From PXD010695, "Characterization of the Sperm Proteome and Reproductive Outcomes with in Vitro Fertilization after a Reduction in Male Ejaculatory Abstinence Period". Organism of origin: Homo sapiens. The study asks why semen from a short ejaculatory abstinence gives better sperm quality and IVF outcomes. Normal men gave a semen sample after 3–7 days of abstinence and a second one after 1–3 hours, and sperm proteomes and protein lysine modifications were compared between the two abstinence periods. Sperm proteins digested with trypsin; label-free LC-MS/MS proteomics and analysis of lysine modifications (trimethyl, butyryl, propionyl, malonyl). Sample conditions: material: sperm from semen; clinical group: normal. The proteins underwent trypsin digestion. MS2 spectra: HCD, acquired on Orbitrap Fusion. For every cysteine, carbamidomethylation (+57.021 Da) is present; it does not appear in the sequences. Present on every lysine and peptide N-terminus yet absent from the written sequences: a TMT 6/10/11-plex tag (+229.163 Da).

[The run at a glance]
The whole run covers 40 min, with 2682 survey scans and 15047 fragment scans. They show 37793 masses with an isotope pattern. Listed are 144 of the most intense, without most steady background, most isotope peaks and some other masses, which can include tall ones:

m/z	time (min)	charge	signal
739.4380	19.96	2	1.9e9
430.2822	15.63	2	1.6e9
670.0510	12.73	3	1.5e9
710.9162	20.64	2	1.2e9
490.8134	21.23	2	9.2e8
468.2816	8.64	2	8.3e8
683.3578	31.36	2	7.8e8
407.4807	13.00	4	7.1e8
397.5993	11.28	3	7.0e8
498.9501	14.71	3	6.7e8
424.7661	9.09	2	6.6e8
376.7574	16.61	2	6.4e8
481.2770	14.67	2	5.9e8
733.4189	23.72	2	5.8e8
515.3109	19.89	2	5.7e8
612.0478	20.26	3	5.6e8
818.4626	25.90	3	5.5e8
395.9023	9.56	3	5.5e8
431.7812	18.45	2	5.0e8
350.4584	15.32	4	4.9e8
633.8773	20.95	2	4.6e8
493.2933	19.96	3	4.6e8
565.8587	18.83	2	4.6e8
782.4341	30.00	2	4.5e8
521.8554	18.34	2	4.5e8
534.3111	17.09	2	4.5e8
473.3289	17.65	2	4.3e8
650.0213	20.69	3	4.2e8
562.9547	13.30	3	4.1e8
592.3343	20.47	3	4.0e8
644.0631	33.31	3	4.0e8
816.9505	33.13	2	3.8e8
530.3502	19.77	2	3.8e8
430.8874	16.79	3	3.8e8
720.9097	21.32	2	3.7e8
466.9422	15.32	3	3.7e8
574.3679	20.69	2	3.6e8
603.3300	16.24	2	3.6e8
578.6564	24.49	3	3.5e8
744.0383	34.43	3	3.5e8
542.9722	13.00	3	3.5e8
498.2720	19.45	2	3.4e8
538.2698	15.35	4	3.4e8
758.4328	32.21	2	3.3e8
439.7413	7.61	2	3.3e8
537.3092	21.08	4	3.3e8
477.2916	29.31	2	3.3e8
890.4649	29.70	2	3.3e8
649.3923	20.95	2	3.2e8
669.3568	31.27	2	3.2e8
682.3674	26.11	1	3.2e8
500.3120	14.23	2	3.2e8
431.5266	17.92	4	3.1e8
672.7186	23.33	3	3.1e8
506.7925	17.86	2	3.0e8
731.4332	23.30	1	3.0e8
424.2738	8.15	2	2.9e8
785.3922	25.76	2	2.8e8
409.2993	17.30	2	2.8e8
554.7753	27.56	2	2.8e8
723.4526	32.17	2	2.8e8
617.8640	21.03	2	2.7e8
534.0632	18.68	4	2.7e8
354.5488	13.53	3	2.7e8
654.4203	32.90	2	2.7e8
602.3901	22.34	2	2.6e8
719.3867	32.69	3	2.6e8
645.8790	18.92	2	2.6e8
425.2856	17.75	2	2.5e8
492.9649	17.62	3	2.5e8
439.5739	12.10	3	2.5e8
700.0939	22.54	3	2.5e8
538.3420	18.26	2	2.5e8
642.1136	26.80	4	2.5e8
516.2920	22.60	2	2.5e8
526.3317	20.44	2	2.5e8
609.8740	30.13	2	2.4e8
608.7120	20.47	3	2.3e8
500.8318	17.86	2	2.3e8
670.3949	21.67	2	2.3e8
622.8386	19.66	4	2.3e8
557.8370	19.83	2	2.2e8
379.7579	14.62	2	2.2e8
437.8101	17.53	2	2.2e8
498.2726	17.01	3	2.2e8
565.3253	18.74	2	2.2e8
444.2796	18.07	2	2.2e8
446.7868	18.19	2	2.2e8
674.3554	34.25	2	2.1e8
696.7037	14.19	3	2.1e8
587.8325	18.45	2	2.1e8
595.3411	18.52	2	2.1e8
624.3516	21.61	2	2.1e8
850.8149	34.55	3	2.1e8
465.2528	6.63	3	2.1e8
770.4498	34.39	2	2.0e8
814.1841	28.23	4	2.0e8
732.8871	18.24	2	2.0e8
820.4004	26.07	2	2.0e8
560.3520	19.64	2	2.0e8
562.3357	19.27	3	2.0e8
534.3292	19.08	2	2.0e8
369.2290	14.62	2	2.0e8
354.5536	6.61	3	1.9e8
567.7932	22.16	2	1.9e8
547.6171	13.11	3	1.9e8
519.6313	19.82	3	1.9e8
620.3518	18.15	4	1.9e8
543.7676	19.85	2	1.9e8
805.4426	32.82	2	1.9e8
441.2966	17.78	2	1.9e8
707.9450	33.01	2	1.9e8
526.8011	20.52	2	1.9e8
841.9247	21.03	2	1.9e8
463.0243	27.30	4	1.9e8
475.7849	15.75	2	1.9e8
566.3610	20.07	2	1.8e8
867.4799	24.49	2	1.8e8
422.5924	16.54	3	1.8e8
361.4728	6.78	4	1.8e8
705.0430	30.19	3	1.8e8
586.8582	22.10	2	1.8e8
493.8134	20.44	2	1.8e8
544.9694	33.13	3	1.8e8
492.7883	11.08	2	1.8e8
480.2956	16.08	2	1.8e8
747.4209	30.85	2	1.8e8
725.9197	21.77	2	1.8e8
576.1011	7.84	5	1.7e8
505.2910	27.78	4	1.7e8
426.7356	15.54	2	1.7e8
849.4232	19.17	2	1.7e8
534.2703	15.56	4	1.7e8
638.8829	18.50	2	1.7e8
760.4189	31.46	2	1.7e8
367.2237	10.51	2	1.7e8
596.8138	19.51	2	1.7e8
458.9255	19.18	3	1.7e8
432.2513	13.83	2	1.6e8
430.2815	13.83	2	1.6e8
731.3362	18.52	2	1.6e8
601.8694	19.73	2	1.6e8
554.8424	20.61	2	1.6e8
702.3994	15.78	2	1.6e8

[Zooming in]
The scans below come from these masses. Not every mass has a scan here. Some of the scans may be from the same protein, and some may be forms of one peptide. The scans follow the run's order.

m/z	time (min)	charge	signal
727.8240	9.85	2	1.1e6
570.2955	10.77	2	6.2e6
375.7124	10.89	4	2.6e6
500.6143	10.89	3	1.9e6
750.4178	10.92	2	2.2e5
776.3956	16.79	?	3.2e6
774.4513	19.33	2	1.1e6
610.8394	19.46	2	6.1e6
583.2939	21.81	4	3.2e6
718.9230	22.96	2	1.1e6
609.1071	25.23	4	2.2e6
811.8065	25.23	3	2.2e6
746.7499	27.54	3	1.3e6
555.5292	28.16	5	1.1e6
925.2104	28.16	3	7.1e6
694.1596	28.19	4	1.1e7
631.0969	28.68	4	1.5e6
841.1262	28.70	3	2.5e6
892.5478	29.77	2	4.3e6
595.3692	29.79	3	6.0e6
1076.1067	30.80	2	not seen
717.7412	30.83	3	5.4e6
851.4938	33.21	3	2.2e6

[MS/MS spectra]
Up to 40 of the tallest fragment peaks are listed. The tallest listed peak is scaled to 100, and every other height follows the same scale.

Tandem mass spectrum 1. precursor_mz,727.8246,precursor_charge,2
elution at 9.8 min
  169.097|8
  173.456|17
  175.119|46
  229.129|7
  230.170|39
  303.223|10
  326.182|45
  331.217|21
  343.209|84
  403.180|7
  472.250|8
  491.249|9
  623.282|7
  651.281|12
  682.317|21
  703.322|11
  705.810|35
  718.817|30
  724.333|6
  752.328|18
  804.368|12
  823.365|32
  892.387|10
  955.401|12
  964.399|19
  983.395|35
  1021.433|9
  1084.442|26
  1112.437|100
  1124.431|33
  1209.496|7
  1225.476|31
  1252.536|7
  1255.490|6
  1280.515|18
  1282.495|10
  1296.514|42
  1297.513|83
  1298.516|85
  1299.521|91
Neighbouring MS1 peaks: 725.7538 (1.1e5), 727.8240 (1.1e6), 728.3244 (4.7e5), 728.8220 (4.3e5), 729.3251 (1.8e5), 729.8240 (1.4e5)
Putative peptide: TCCTACEPAR - very strong, 99%
Protein: Cilia- and flagella-associated protein 65 (CFAP65, Q6ZU64)
Matched peaks: 175.119 y1, 343.209 y3, 472.250 y4, 703.322 y6, 804.368 y7, 964.399 y8, 1124.431 y9, 331.217 b1, 491.249 b2, 651.281 b3, 752.328 b4, 823.365 b5, 983.395 b6, 1112.437 b7, 1209.496 b8, 229.129 y2-NH3, 326.182 y3-NH3, 303.223 a1, 623.282 a3, 724.333 a4, 955.401 a6, 1084.442 a7, 718.817 precursor-H2O^2, 169.097 int PA, 230.170 whole tag

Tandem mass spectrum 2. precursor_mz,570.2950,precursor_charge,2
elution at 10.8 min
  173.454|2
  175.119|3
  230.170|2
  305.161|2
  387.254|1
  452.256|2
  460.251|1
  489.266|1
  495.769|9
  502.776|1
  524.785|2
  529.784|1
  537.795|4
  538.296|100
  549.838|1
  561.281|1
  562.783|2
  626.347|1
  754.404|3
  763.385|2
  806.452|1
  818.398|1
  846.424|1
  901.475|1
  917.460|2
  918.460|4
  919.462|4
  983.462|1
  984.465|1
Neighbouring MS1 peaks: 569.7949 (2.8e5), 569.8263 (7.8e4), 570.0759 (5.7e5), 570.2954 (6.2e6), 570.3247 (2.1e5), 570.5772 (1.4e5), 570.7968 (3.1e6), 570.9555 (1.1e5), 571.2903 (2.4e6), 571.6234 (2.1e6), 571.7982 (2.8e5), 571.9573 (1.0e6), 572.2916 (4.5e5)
Putative peptide: M[+15.9949]QQGQFR - strong, 90%
Protein: RIB43A-like with coiled-coils protein 1 (RIBC1, Q8N443)
Matched peaks: 175.119 y1, 763.385 y6, 818.398 b5, 305.161 y2-NH3, 626.347 b4-CH4SO, 754.404 b5-CH4SO, 901.475 b6-CH4SO, 538.296 precursor-CH4SO^2, 561.281 precursor-H2O^2, 230.170 whole tag

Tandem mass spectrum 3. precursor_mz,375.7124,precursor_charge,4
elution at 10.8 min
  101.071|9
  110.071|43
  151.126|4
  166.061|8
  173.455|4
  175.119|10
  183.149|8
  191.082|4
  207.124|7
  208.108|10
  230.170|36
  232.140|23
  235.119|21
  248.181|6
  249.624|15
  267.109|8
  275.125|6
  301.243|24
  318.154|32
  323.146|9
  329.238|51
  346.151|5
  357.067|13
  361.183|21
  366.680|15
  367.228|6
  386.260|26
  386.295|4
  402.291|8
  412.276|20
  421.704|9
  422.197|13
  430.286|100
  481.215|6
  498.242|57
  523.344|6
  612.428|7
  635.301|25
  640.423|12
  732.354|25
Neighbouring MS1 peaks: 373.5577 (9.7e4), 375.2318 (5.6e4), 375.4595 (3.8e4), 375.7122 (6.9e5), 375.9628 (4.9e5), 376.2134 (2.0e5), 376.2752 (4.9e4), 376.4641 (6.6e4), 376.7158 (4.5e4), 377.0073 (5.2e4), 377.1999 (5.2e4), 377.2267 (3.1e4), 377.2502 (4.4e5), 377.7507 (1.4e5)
Putative peptide: VTPLQPHHEGR - very strong, 99%
Protein: Protein SPMIP7 (SPMIP7, A4D263)
Matched peaks: 175.119 y1, 232.140 y2, 361.183 y3, 498.242 y4, 249.624 y4^2, 635.301 y5, 318.154 y5^2, 732.354 y6, 366.680 y6^2, 329.238 b1, 430.286 b2, 640.423 b4, 481.215 y4-NH3, 421.704 y7-H2O^2, 422.197 y7-NH3^2, 412.276 b2-H2O, 301.243 a1, 402.291 a2, 612.428 a4, 207.124 int PH-CO, 235.119 int PH, 267.109 int HE, 275.125 int HH, 101.071 imm. Q, 110.071 imm. H, 230.170 whole tag

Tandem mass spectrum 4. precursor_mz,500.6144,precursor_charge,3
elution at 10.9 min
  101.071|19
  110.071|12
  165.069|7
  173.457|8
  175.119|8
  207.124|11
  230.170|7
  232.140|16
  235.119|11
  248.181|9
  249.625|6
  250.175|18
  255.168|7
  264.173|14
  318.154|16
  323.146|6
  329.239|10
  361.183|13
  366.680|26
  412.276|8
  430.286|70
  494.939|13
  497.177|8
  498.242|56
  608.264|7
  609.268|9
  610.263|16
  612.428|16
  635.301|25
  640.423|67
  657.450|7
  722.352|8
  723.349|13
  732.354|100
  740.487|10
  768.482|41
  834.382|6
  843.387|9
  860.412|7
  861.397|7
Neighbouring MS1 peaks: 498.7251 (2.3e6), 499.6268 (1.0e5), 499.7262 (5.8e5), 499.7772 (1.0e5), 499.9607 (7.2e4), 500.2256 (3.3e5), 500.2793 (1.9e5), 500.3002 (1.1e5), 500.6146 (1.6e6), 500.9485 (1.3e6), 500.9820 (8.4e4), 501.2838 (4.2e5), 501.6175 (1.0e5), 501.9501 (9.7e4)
Same neutral mass as scan 3, in a different charge state and at about the same time. Recurring here: that scan's y2, y3, y4, y4^2, y5, y5^2, y6 and y6^2.
Putative peptide: VTPLQPHHEGR - very strong, 99%
Protein: Protein SPMIP7 (SPMIP7, A4D263)
Matched peaks: 175.119 y1, 232.140 y2, 361.183 y3, 498.242 y4, 249.625 y4^2, 635.301 y5, 318.154 y5^2, 732.354 y6, 366.680 y6^2, 860.412 y7, 329.239 b1, 430.286 b2, 640.423 b4, 768.482 b5, 843.387 y7-NH3, 412.276 b2-H2O, 612.428 a4, 740.487 a5, 494.939 precursor-NH3^3, 207.124 int PH-CO, 235.119 int PH, 101.071 imm. Q, 110.071 imm. H, 230.170 whole tag

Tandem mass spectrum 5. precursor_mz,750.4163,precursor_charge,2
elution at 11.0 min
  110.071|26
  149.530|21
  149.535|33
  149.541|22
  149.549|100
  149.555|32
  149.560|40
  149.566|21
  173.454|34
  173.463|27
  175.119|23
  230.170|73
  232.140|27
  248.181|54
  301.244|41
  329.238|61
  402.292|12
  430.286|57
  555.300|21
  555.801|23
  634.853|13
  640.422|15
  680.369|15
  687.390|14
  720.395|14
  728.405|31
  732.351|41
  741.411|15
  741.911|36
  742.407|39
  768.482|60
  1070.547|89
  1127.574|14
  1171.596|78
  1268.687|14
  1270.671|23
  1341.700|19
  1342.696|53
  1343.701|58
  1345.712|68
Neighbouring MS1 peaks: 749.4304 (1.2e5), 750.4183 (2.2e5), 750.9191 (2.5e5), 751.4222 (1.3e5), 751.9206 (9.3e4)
The same neutral mass as scan 3, in a different charge state and at about the same time. Shared peaks include scan 3's b1, b2, b4, y1, y2 and y6.
Putative peptide: VTPLQPHHEGR - very strong, 99%
Protein: Protein SPMIP7 (SPMIP7, A4D263)
Matched peaks: 175.119 y1, 232.140 y2, 732.351 y6, 1070.547 y9, 1171.596 y10, 329.238 b1, 430.286 b2, 640.422 b4, 768.482 b5, 1268.687 b9, 634.853 b9^2, 301.244 a1, 402.292 a2, 741.411 precursor-H2O^2, 110.071 imm. H, 230.170 whole tag

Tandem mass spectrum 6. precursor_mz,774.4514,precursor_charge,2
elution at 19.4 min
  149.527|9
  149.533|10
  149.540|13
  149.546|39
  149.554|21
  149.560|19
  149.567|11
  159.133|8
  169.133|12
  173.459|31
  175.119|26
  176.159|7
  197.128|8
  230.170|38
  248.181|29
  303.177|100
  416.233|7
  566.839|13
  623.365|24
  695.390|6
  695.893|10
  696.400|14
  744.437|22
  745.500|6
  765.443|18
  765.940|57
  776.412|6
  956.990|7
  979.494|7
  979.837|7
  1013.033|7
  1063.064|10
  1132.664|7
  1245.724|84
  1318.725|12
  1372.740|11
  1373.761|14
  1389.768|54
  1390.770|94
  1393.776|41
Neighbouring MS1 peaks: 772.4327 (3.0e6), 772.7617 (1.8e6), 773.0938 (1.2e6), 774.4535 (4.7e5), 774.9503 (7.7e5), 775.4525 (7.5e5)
Putative peptide: GEKPLFDAGR - strong, 85%
Protein: F-box/LRR-repeat protein 8 (FBXL8, Q96CD0)
Matched peaks: 175.119 y1, 303.177 y3, 1132.664 y8, 566.839 y8^2, 416.233 b2, 1245.724 b7, 623.365 b7^2, 745.500 a3, 765.443 precursor-H2O^2, 765.940 precursor-NH3^2, 230.170 whole tag

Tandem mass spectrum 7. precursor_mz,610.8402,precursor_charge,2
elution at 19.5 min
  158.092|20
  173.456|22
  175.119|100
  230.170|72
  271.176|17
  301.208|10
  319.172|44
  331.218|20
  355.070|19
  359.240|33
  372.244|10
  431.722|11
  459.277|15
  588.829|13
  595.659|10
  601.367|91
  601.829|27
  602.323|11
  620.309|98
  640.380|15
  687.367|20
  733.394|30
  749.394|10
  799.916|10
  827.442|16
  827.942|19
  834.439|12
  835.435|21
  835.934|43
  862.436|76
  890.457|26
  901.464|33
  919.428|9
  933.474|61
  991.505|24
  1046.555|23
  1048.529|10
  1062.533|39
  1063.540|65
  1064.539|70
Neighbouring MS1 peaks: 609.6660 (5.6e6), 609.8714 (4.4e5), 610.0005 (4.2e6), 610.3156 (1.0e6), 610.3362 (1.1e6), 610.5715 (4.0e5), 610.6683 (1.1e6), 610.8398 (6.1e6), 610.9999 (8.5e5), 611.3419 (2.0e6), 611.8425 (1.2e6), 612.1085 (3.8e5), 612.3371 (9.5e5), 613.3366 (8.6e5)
Putative peptide: TSSDLEALR - very strong, 99%
Protein: Coiled-coil domain-containing protein 39 (CCDC39, Q9UFE4)
Matched peaks: 175.119 y1, 359.240 y3, 601.367 y5, 890.457 y8, 331.218 b1, 620.309 b4, 733.394 b5, 862.436 b6, 933.474 b7, 1046.555 b8, 158.092 y1-NH3, 271.176 y2-NH3, 834.439 a6, 601.829 precursor-H2O^2, 602.323 precursor-NH3^2, 230.170 whole tag
Likely also present: AAWEVDSGR, 2+, precursor 610.32. Ions: 319.172 y3, 372.244 b2, 687.367 b4, 901.464 b6, 919.428 y8

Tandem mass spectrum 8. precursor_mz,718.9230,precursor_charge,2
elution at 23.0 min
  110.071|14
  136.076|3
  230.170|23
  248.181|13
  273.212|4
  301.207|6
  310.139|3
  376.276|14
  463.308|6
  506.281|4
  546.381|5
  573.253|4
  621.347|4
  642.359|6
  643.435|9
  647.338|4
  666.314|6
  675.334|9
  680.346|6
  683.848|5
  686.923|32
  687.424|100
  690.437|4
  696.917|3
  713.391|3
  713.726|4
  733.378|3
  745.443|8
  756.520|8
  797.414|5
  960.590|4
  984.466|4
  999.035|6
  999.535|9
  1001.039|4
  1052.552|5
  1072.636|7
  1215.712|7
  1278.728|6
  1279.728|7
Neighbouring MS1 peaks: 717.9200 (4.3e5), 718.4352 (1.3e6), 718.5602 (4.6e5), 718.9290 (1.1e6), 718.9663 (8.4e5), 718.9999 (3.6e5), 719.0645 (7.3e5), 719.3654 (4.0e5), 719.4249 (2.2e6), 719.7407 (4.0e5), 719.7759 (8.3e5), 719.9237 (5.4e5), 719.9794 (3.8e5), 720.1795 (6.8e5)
Putative peptide: unknown

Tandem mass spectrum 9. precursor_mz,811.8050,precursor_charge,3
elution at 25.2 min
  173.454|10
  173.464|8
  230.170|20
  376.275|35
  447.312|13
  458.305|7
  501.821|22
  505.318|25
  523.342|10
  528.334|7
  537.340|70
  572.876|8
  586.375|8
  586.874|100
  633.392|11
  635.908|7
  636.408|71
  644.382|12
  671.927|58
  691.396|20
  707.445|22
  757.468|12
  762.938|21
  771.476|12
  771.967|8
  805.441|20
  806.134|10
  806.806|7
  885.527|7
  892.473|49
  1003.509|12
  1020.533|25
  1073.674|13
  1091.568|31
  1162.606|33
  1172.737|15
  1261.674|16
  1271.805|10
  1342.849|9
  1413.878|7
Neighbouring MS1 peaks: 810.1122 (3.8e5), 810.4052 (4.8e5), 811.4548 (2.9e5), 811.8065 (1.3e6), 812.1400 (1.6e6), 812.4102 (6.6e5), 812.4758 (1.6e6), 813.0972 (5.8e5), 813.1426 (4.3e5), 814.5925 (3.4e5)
Putative peptide: KTNLSAVVAAQSNWEK - very strong, 99%
Protein: Signal recognition particle subunit SRP72 (SRP72, O76094)
Matched peaks: 376.275 y1, 505.318 y2, 691.396 y3, 805.441 y4, 892.473 y5, 1020.533 y6, 1091.568 y7, 1162.606 y8, 1261.674 y9, 458.305 b4^2, 501.821 b5^2, 1073.674 b6, 537.340 b6^2, 1172.737 b7, 586.874 b7^2, 1271.805 b8, 636.408 b8^2, 1342.849 b9, 671.927 b9^2, 1413.878 b10, 707.445 b10^2, 771.476 b11^2, 1003.509 y6-NH3, 528.334 b6-H2O^2, 806.134 precursor-NH3^3, 230.170 whole tag

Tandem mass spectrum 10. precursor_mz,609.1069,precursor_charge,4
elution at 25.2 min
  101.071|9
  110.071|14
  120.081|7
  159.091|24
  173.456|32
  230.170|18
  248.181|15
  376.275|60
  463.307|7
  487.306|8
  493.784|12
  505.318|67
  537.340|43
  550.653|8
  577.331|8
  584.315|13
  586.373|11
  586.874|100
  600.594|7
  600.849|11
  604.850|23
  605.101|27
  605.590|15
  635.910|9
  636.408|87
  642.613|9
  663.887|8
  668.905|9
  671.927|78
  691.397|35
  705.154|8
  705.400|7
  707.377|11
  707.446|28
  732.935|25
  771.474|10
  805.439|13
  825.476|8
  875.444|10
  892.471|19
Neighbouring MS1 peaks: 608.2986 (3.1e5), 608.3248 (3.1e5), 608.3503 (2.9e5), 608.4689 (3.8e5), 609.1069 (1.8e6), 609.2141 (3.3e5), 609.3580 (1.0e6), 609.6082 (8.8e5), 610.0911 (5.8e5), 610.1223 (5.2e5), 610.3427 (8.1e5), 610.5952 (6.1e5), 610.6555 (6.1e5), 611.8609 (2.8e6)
The same neutral mass as scan 9, in a different charge state and at about the same time. Recurring here: that scan's b9^2, b10^2, b11^2, y1, y2, y3, y4 and y5.
Putative peptide: KTNLSAVVAAQSNWEK - very strong, 99%
Protein: Signal recognition particle subunit SRP72 (SRP72, O76094)
Matched peaks: 376.275 y1, 505.318 y2, 691.397 y3, 805.439 y4, 892.471 y5, 537.340 b6^2, 586.874 b7^2, 636.408 b8^2, 671.927 b9^2, 707.446 b10^2, 771.474 b11^2, 487.306 y2-H2O, 875.444 y5-NH3, 604.850 precursor-NH3^4, 101.071 imm. Q, 159.091 imm. W, 230.170 whole tag, 605.101 precursor-NH3^4 iso1

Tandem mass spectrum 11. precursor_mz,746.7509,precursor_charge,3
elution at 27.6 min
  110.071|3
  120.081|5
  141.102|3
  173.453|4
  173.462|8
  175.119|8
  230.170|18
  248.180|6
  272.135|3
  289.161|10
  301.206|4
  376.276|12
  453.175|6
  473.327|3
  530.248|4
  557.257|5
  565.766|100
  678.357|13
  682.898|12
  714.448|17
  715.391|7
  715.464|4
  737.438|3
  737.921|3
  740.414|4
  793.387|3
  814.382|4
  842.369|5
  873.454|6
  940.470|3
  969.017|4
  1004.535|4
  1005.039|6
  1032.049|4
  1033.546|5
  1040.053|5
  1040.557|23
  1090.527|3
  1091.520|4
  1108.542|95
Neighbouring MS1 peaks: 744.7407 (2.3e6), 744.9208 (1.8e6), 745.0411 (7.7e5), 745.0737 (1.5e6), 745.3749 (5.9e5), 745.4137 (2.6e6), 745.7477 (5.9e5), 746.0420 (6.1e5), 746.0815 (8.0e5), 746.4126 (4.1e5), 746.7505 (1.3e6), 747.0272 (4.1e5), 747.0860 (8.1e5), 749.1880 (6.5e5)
Putative peptide: ATNLEDMLKEEEK picked at isotope +1 - moderate, 65%
Protein: Coiled-coil domain-containing protein 39 (CCDC39, Q9UFE4), if the peptide is right
Matched peaks: 376.276 y1, 682.898 y7^2, 740.414 y8^2, 969.017 y12^2, 301.206 b1, 873.454 b6, 737.921 b9^2, 230.170 whole tag

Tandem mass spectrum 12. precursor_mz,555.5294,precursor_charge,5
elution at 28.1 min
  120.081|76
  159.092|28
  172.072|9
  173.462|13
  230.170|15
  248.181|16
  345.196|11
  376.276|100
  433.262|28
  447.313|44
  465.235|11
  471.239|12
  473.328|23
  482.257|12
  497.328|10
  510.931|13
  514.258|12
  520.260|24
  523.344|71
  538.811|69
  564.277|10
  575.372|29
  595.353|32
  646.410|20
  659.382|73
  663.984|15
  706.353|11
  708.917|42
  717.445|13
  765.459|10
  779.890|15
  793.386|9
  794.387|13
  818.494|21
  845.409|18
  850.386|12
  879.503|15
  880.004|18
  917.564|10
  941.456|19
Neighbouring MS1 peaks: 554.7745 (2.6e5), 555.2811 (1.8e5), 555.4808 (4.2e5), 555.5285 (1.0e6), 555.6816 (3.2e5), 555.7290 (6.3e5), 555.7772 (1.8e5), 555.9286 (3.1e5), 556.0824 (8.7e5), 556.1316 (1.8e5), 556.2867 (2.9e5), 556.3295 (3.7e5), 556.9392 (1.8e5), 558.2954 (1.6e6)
Putative peptide: DKYPNLQVIGGNVVTAAQAK - very strong, 99%
Protein: Inosine-5'-monophosphate dehydrogenase 2 (IMPDH2, P12268)
Matched peaks: 376.276 y1, 447.313 y2, 575.372 y3, 646.410 y4, 717.445 y5, 818.494 y6, 917.564 y7, 345.196 b1, 433.262 b3^2, 538.811 b5^2, 595.353 b6^2, 659.382 b7^2, 708.917 b8^2, 765.459 b9^2, 879.503 b12^2, 172.072 int GN, 230.170 whole tag, 880.004 b12^2 iso1

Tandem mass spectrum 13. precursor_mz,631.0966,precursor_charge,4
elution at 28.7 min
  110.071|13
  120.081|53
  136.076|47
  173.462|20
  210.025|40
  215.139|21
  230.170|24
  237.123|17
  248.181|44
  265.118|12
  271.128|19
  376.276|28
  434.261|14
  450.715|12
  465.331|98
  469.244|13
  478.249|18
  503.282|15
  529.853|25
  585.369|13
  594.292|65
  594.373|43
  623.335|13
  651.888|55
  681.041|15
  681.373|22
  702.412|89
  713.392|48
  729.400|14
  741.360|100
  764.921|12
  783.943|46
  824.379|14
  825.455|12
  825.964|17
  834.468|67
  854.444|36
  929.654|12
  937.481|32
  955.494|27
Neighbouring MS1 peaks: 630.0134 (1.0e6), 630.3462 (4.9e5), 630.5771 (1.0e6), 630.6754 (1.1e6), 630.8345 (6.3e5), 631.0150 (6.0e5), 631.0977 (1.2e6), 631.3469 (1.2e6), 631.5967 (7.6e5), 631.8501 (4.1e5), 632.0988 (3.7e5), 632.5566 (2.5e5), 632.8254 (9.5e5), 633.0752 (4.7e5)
Putative peptide: GFCFITYTDEEPVKK - very strong, 99%
Protein: Heterogeneous nuclear ribonucleoprotein D-like (HNRNPDL, O14979)
Matched peaks: 376.276 y1, 929.654 y4, 465.331 y4^2, 529.853 y5^2, 594.373 y6^2, 651.888 y7^2, 702.412 y8^2, 783.943 y9^2, 834.468 y10^2, 434.261 b2, 594.292 b3, 741.360 b4, 854.444 b5, 955.494 b6, 585.369 y6-H2O^2, 825.455 y10-H2O^2, 937.481 b6-H2O, 215.139 int IT, 237.123 int TY-CO, 265.118 int TY, 120.081 imm. F, 136.076 imm. Y, 230.170 whole tag

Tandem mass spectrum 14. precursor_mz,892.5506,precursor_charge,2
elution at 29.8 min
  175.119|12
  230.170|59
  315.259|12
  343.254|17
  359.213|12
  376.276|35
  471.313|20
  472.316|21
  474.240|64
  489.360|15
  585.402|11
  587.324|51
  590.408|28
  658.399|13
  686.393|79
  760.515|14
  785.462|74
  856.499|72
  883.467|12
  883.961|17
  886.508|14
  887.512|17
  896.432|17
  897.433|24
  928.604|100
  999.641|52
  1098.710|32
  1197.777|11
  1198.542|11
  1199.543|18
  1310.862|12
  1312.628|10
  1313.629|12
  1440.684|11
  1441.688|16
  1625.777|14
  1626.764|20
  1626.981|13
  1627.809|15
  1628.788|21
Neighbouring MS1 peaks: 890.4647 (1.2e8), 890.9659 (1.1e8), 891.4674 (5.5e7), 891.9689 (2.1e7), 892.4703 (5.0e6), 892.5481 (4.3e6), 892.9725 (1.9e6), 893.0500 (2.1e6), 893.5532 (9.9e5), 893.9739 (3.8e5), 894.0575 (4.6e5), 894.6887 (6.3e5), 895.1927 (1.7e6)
Putative peptide: EDLVVAPAGITLK - very strong, 99%
Protein: Inosine-5'-monophosphate dehydrogenase 2 (IMPDH2, P12268)
Matched peaks: 376.276 y1, 489.360 y2, 590.408 y3, 760.515 y5, 928.604 y7, 999.641 y8, 1098.710 y9, 1197.777 y10, 1310.862 y11, 359.213 b1, 474.240 b2, 587.324 b3, 686.393 b4, 785.462 b5, 856.499 b6, 658.399 a4, 230.170 whole tag

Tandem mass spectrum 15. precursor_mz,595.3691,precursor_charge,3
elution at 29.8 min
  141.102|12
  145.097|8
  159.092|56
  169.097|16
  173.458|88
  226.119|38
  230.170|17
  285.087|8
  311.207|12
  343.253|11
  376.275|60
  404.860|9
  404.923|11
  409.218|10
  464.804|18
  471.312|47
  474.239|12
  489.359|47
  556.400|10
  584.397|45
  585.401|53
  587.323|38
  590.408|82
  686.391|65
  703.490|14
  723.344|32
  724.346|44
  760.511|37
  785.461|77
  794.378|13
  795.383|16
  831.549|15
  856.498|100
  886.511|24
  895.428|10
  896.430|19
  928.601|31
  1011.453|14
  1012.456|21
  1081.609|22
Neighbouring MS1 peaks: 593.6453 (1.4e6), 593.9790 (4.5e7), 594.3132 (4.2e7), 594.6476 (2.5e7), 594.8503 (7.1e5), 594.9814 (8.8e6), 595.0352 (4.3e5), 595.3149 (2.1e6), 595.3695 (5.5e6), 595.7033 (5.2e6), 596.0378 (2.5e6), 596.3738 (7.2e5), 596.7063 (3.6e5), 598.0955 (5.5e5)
Same neutral mass as scan 14, at another charge and at about the same time. Shared peaks include that scan's b4, b5, b6, y1, y2, y3, y5 and y7.
Putative peptide: EDLVVAPAGITLK - very strong, 99%
Protein: Inosine-5'-monophosphate dehydrogenase 2 (IMPDH2, P12268)
Matched peaks: 376.275 y1, 489.359 y2, 590.408 y3, 703.490 y4, 760.511 y5, 831.549 y6, 928.601 y7, 464.804 y7^2, 474.239 b2, 587.323 b3, 686.391 b4, 785.461 b5, 856.498 b6, 1081.609 b9, 141.102 int AP-CO, 169.097 int AP, 226.119 int PAG, 230.170 whole tag
Likely also present: LQIWDTAGQESFR, 3+, precursor 593.98. Ions: 409.218 y3, 471.312 b2, 584.397 b3, 723.344 y6, 794.378 y7, 895.428 y8

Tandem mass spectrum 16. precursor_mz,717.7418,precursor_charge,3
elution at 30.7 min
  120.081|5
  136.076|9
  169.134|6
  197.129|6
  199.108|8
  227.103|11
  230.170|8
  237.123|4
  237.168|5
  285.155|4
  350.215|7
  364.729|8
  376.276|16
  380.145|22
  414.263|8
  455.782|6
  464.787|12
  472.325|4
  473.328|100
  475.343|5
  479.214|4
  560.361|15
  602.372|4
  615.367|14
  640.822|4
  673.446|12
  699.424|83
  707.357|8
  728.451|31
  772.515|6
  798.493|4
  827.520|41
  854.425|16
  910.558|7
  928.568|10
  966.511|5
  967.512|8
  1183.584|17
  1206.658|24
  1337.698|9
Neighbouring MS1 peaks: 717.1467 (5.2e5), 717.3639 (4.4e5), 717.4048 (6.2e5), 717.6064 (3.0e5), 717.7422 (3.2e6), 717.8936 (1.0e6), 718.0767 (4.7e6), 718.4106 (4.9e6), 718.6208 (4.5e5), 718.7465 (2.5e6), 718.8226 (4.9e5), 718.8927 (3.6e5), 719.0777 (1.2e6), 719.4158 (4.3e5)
Putative peptide: YEQGFITDPVVLSPK - very strong, 99%
Protein: Inosine-5'-monophosphate dehydrogenase 2 (IMPDH2, P12268)
Matched peaks: 376.276 y1, 473.328 y2, 237.168 y2^2, 560.361 y3, 673.446 y4, 772.515 y5, 707.357 b4, 854.425 b5, 967.512 b6, 1183.584 b8, 120.081 imm. F, 136.076 imm. Y, 230.170 whole tag

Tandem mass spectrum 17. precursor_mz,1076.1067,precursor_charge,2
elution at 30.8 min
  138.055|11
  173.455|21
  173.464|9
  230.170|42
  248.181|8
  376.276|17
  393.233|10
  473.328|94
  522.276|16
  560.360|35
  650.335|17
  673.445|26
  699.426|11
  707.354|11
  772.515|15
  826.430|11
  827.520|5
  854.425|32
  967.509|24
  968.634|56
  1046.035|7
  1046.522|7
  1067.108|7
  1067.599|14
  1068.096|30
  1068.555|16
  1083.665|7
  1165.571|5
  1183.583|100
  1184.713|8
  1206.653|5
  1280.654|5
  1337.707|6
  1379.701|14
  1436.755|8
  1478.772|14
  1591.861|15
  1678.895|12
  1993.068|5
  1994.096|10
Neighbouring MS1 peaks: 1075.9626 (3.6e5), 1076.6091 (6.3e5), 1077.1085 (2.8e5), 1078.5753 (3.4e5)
Same neutral mass as scan 16, in a different charge state and at about the same time. Recurring here: scan 16's b5, b6, b8, y1, y2, y3, y4 and y5.
Putative peptide: YEQGFITDPVVLSPK - very strong, 99%
Protein: Inosine-5'-monophosphate dehydrogenase 2 (IMPDH2, P12268)
Matched peaks: 376.276 y1, 473.328 y2, 560.360 y3, 673.445 y4, 772.515 y5, 968.634 y7, 1083.665 y8, 1184.713 y9, 393.233 b1, 522.276 b2, 650.335 b3, 707.354 b4, 854.425 b5, 967.509 b6, 1068.555 b7, 1183.583 b8, 1379.701 b10, 1478.772 b11, 1591.861 b12, 1678.895 b13, 1165.571 b8-H2O, 826.430 a5, 1067.108 precursor-H2O^2, 1067.599 precursor-NH3^2, 230.170 whole tag, 1068.096 precursor-NH3^2 iso1

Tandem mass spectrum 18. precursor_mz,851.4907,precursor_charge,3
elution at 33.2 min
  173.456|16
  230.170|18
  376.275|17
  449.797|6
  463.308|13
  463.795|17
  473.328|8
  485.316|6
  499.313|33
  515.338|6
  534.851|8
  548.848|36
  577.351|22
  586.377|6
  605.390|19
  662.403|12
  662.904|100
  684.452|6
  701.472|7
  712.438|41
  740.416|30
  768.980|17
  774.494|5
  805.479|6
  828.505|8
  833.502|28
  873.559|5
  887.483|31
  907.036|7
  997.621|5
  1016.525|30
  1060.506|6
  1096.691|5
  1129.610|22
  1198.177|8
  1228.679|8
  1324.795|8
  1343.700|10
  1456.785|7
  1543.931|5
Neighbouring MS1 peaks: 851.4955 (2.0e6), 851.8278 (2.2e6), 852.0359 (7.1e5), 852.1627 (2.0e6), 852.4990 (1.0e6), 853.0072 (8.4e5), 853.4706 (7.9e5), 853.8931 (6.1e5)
Putative peptide: KNPQAVLDVLEFYNSK - strong, 90%
Protein: Serine/threonine-protein kinase PAK 1 (PAK1, Q13153)
Matched peaks: 376.275 y1, 463.308 y2, 577.351 y3, 740.416 y4, 887.483 y5, 1016.525 y6, 1129.610 y7, 1228.679 y8, 1343.700 y9, 1456.785 y10, 701.472 b2, 463.795 b4^2, 997.621 b5, 499.313 b5^2, 1096.691 b6, 548.848 b6^2, 605.390 b7^2, 1324.795 b8, 662.904 b8^2, 712.438 b9^2, 768.980 b10^2, 833.502 b11^2, 907.036 b12^2, 230.170 whole tag

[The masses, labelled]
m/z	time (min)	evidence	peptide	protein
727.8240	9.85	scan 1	TCCTACEPAR	CFAP65
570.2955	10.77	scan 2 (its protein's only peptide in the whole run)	M[+15.9949]QQGQFR	RIBC1 (rests on one peptide)
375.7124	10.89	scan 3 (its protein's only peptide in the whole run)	VTPLQPHHEGR	SPMIP7 (rests on one peptide)
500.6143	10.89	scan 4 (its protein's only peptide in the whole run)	VTPLQPHHEGR	SPMIP7 (rests on one peptide)
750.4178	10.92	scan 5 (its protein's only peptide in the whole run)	VTPLQPHHEGR	SPMIP7 (rests on one peptide)
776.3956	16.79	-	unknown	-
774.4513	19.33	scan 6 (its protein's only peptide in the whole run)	GEKPLFDAGR	FBXL8 (rests on one peptide)
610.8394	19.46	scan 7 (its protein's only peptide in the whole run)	TSSDLEALR	CCDC39 (rests on one peptide)
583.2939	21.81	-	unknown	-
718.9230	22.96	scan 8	unknown	-
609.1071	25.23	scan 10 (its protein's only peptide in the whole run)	KTNLSAVVAAQSNWEK	SRP72 (rests on one peptide)
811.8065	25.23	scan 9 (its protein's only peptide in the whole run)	KTNLSAVVAAQSNWEK	SRP72 (rests on one peptide)
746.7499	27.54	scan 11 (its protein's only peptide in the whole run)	ATNLEDMLKEEEK picked at isotope +1 (uncertain)	CCDC39, if the peptide is right (rests on one peptide)
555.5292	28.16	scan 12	DKYPNLQVIGGNVVTAAQAK	IMPDH2
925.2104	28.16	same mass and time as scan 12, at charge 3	DKYPNLQVIGGNVVTAAQAK	IMPDH2
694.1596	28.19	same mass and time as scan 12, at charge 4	DKYPNLQVIGGNVVTAAQAK	IMPDH2
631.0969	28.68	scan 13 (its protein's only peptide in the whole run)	GFCFITYTDEEPVKK	HNRNPDL (rests on one peptide)
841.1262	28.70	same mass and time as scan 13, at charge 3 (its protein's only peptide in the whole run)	GFCFITYTDEEPVKK	HNRNPDL (rests on one peptide)
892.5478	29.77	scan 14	EDLVVAPAGITLK	IMPDH2
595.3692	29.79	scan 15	EDLVVAPAGITLK	IMPDH2
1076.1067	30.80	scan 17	YEQGFITDPVVLSPK	IMPDH2
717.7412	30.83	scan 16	YEQGFITDPVVLSPK	IMPDH2
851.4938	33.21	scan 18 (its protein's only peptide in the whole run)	KNPQAVLDVLEFYNSK	PAK1 (rests on one peptide)

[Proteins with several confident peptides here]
- Scans 12, 14, 15, 16 and 17: 3 peptides of Inosine-5'-monophosphate dehydrogenase 2 (IMPDH2, P12268). These scans cover residues 110-124, 183-195 and 292-311 of its 514 residues.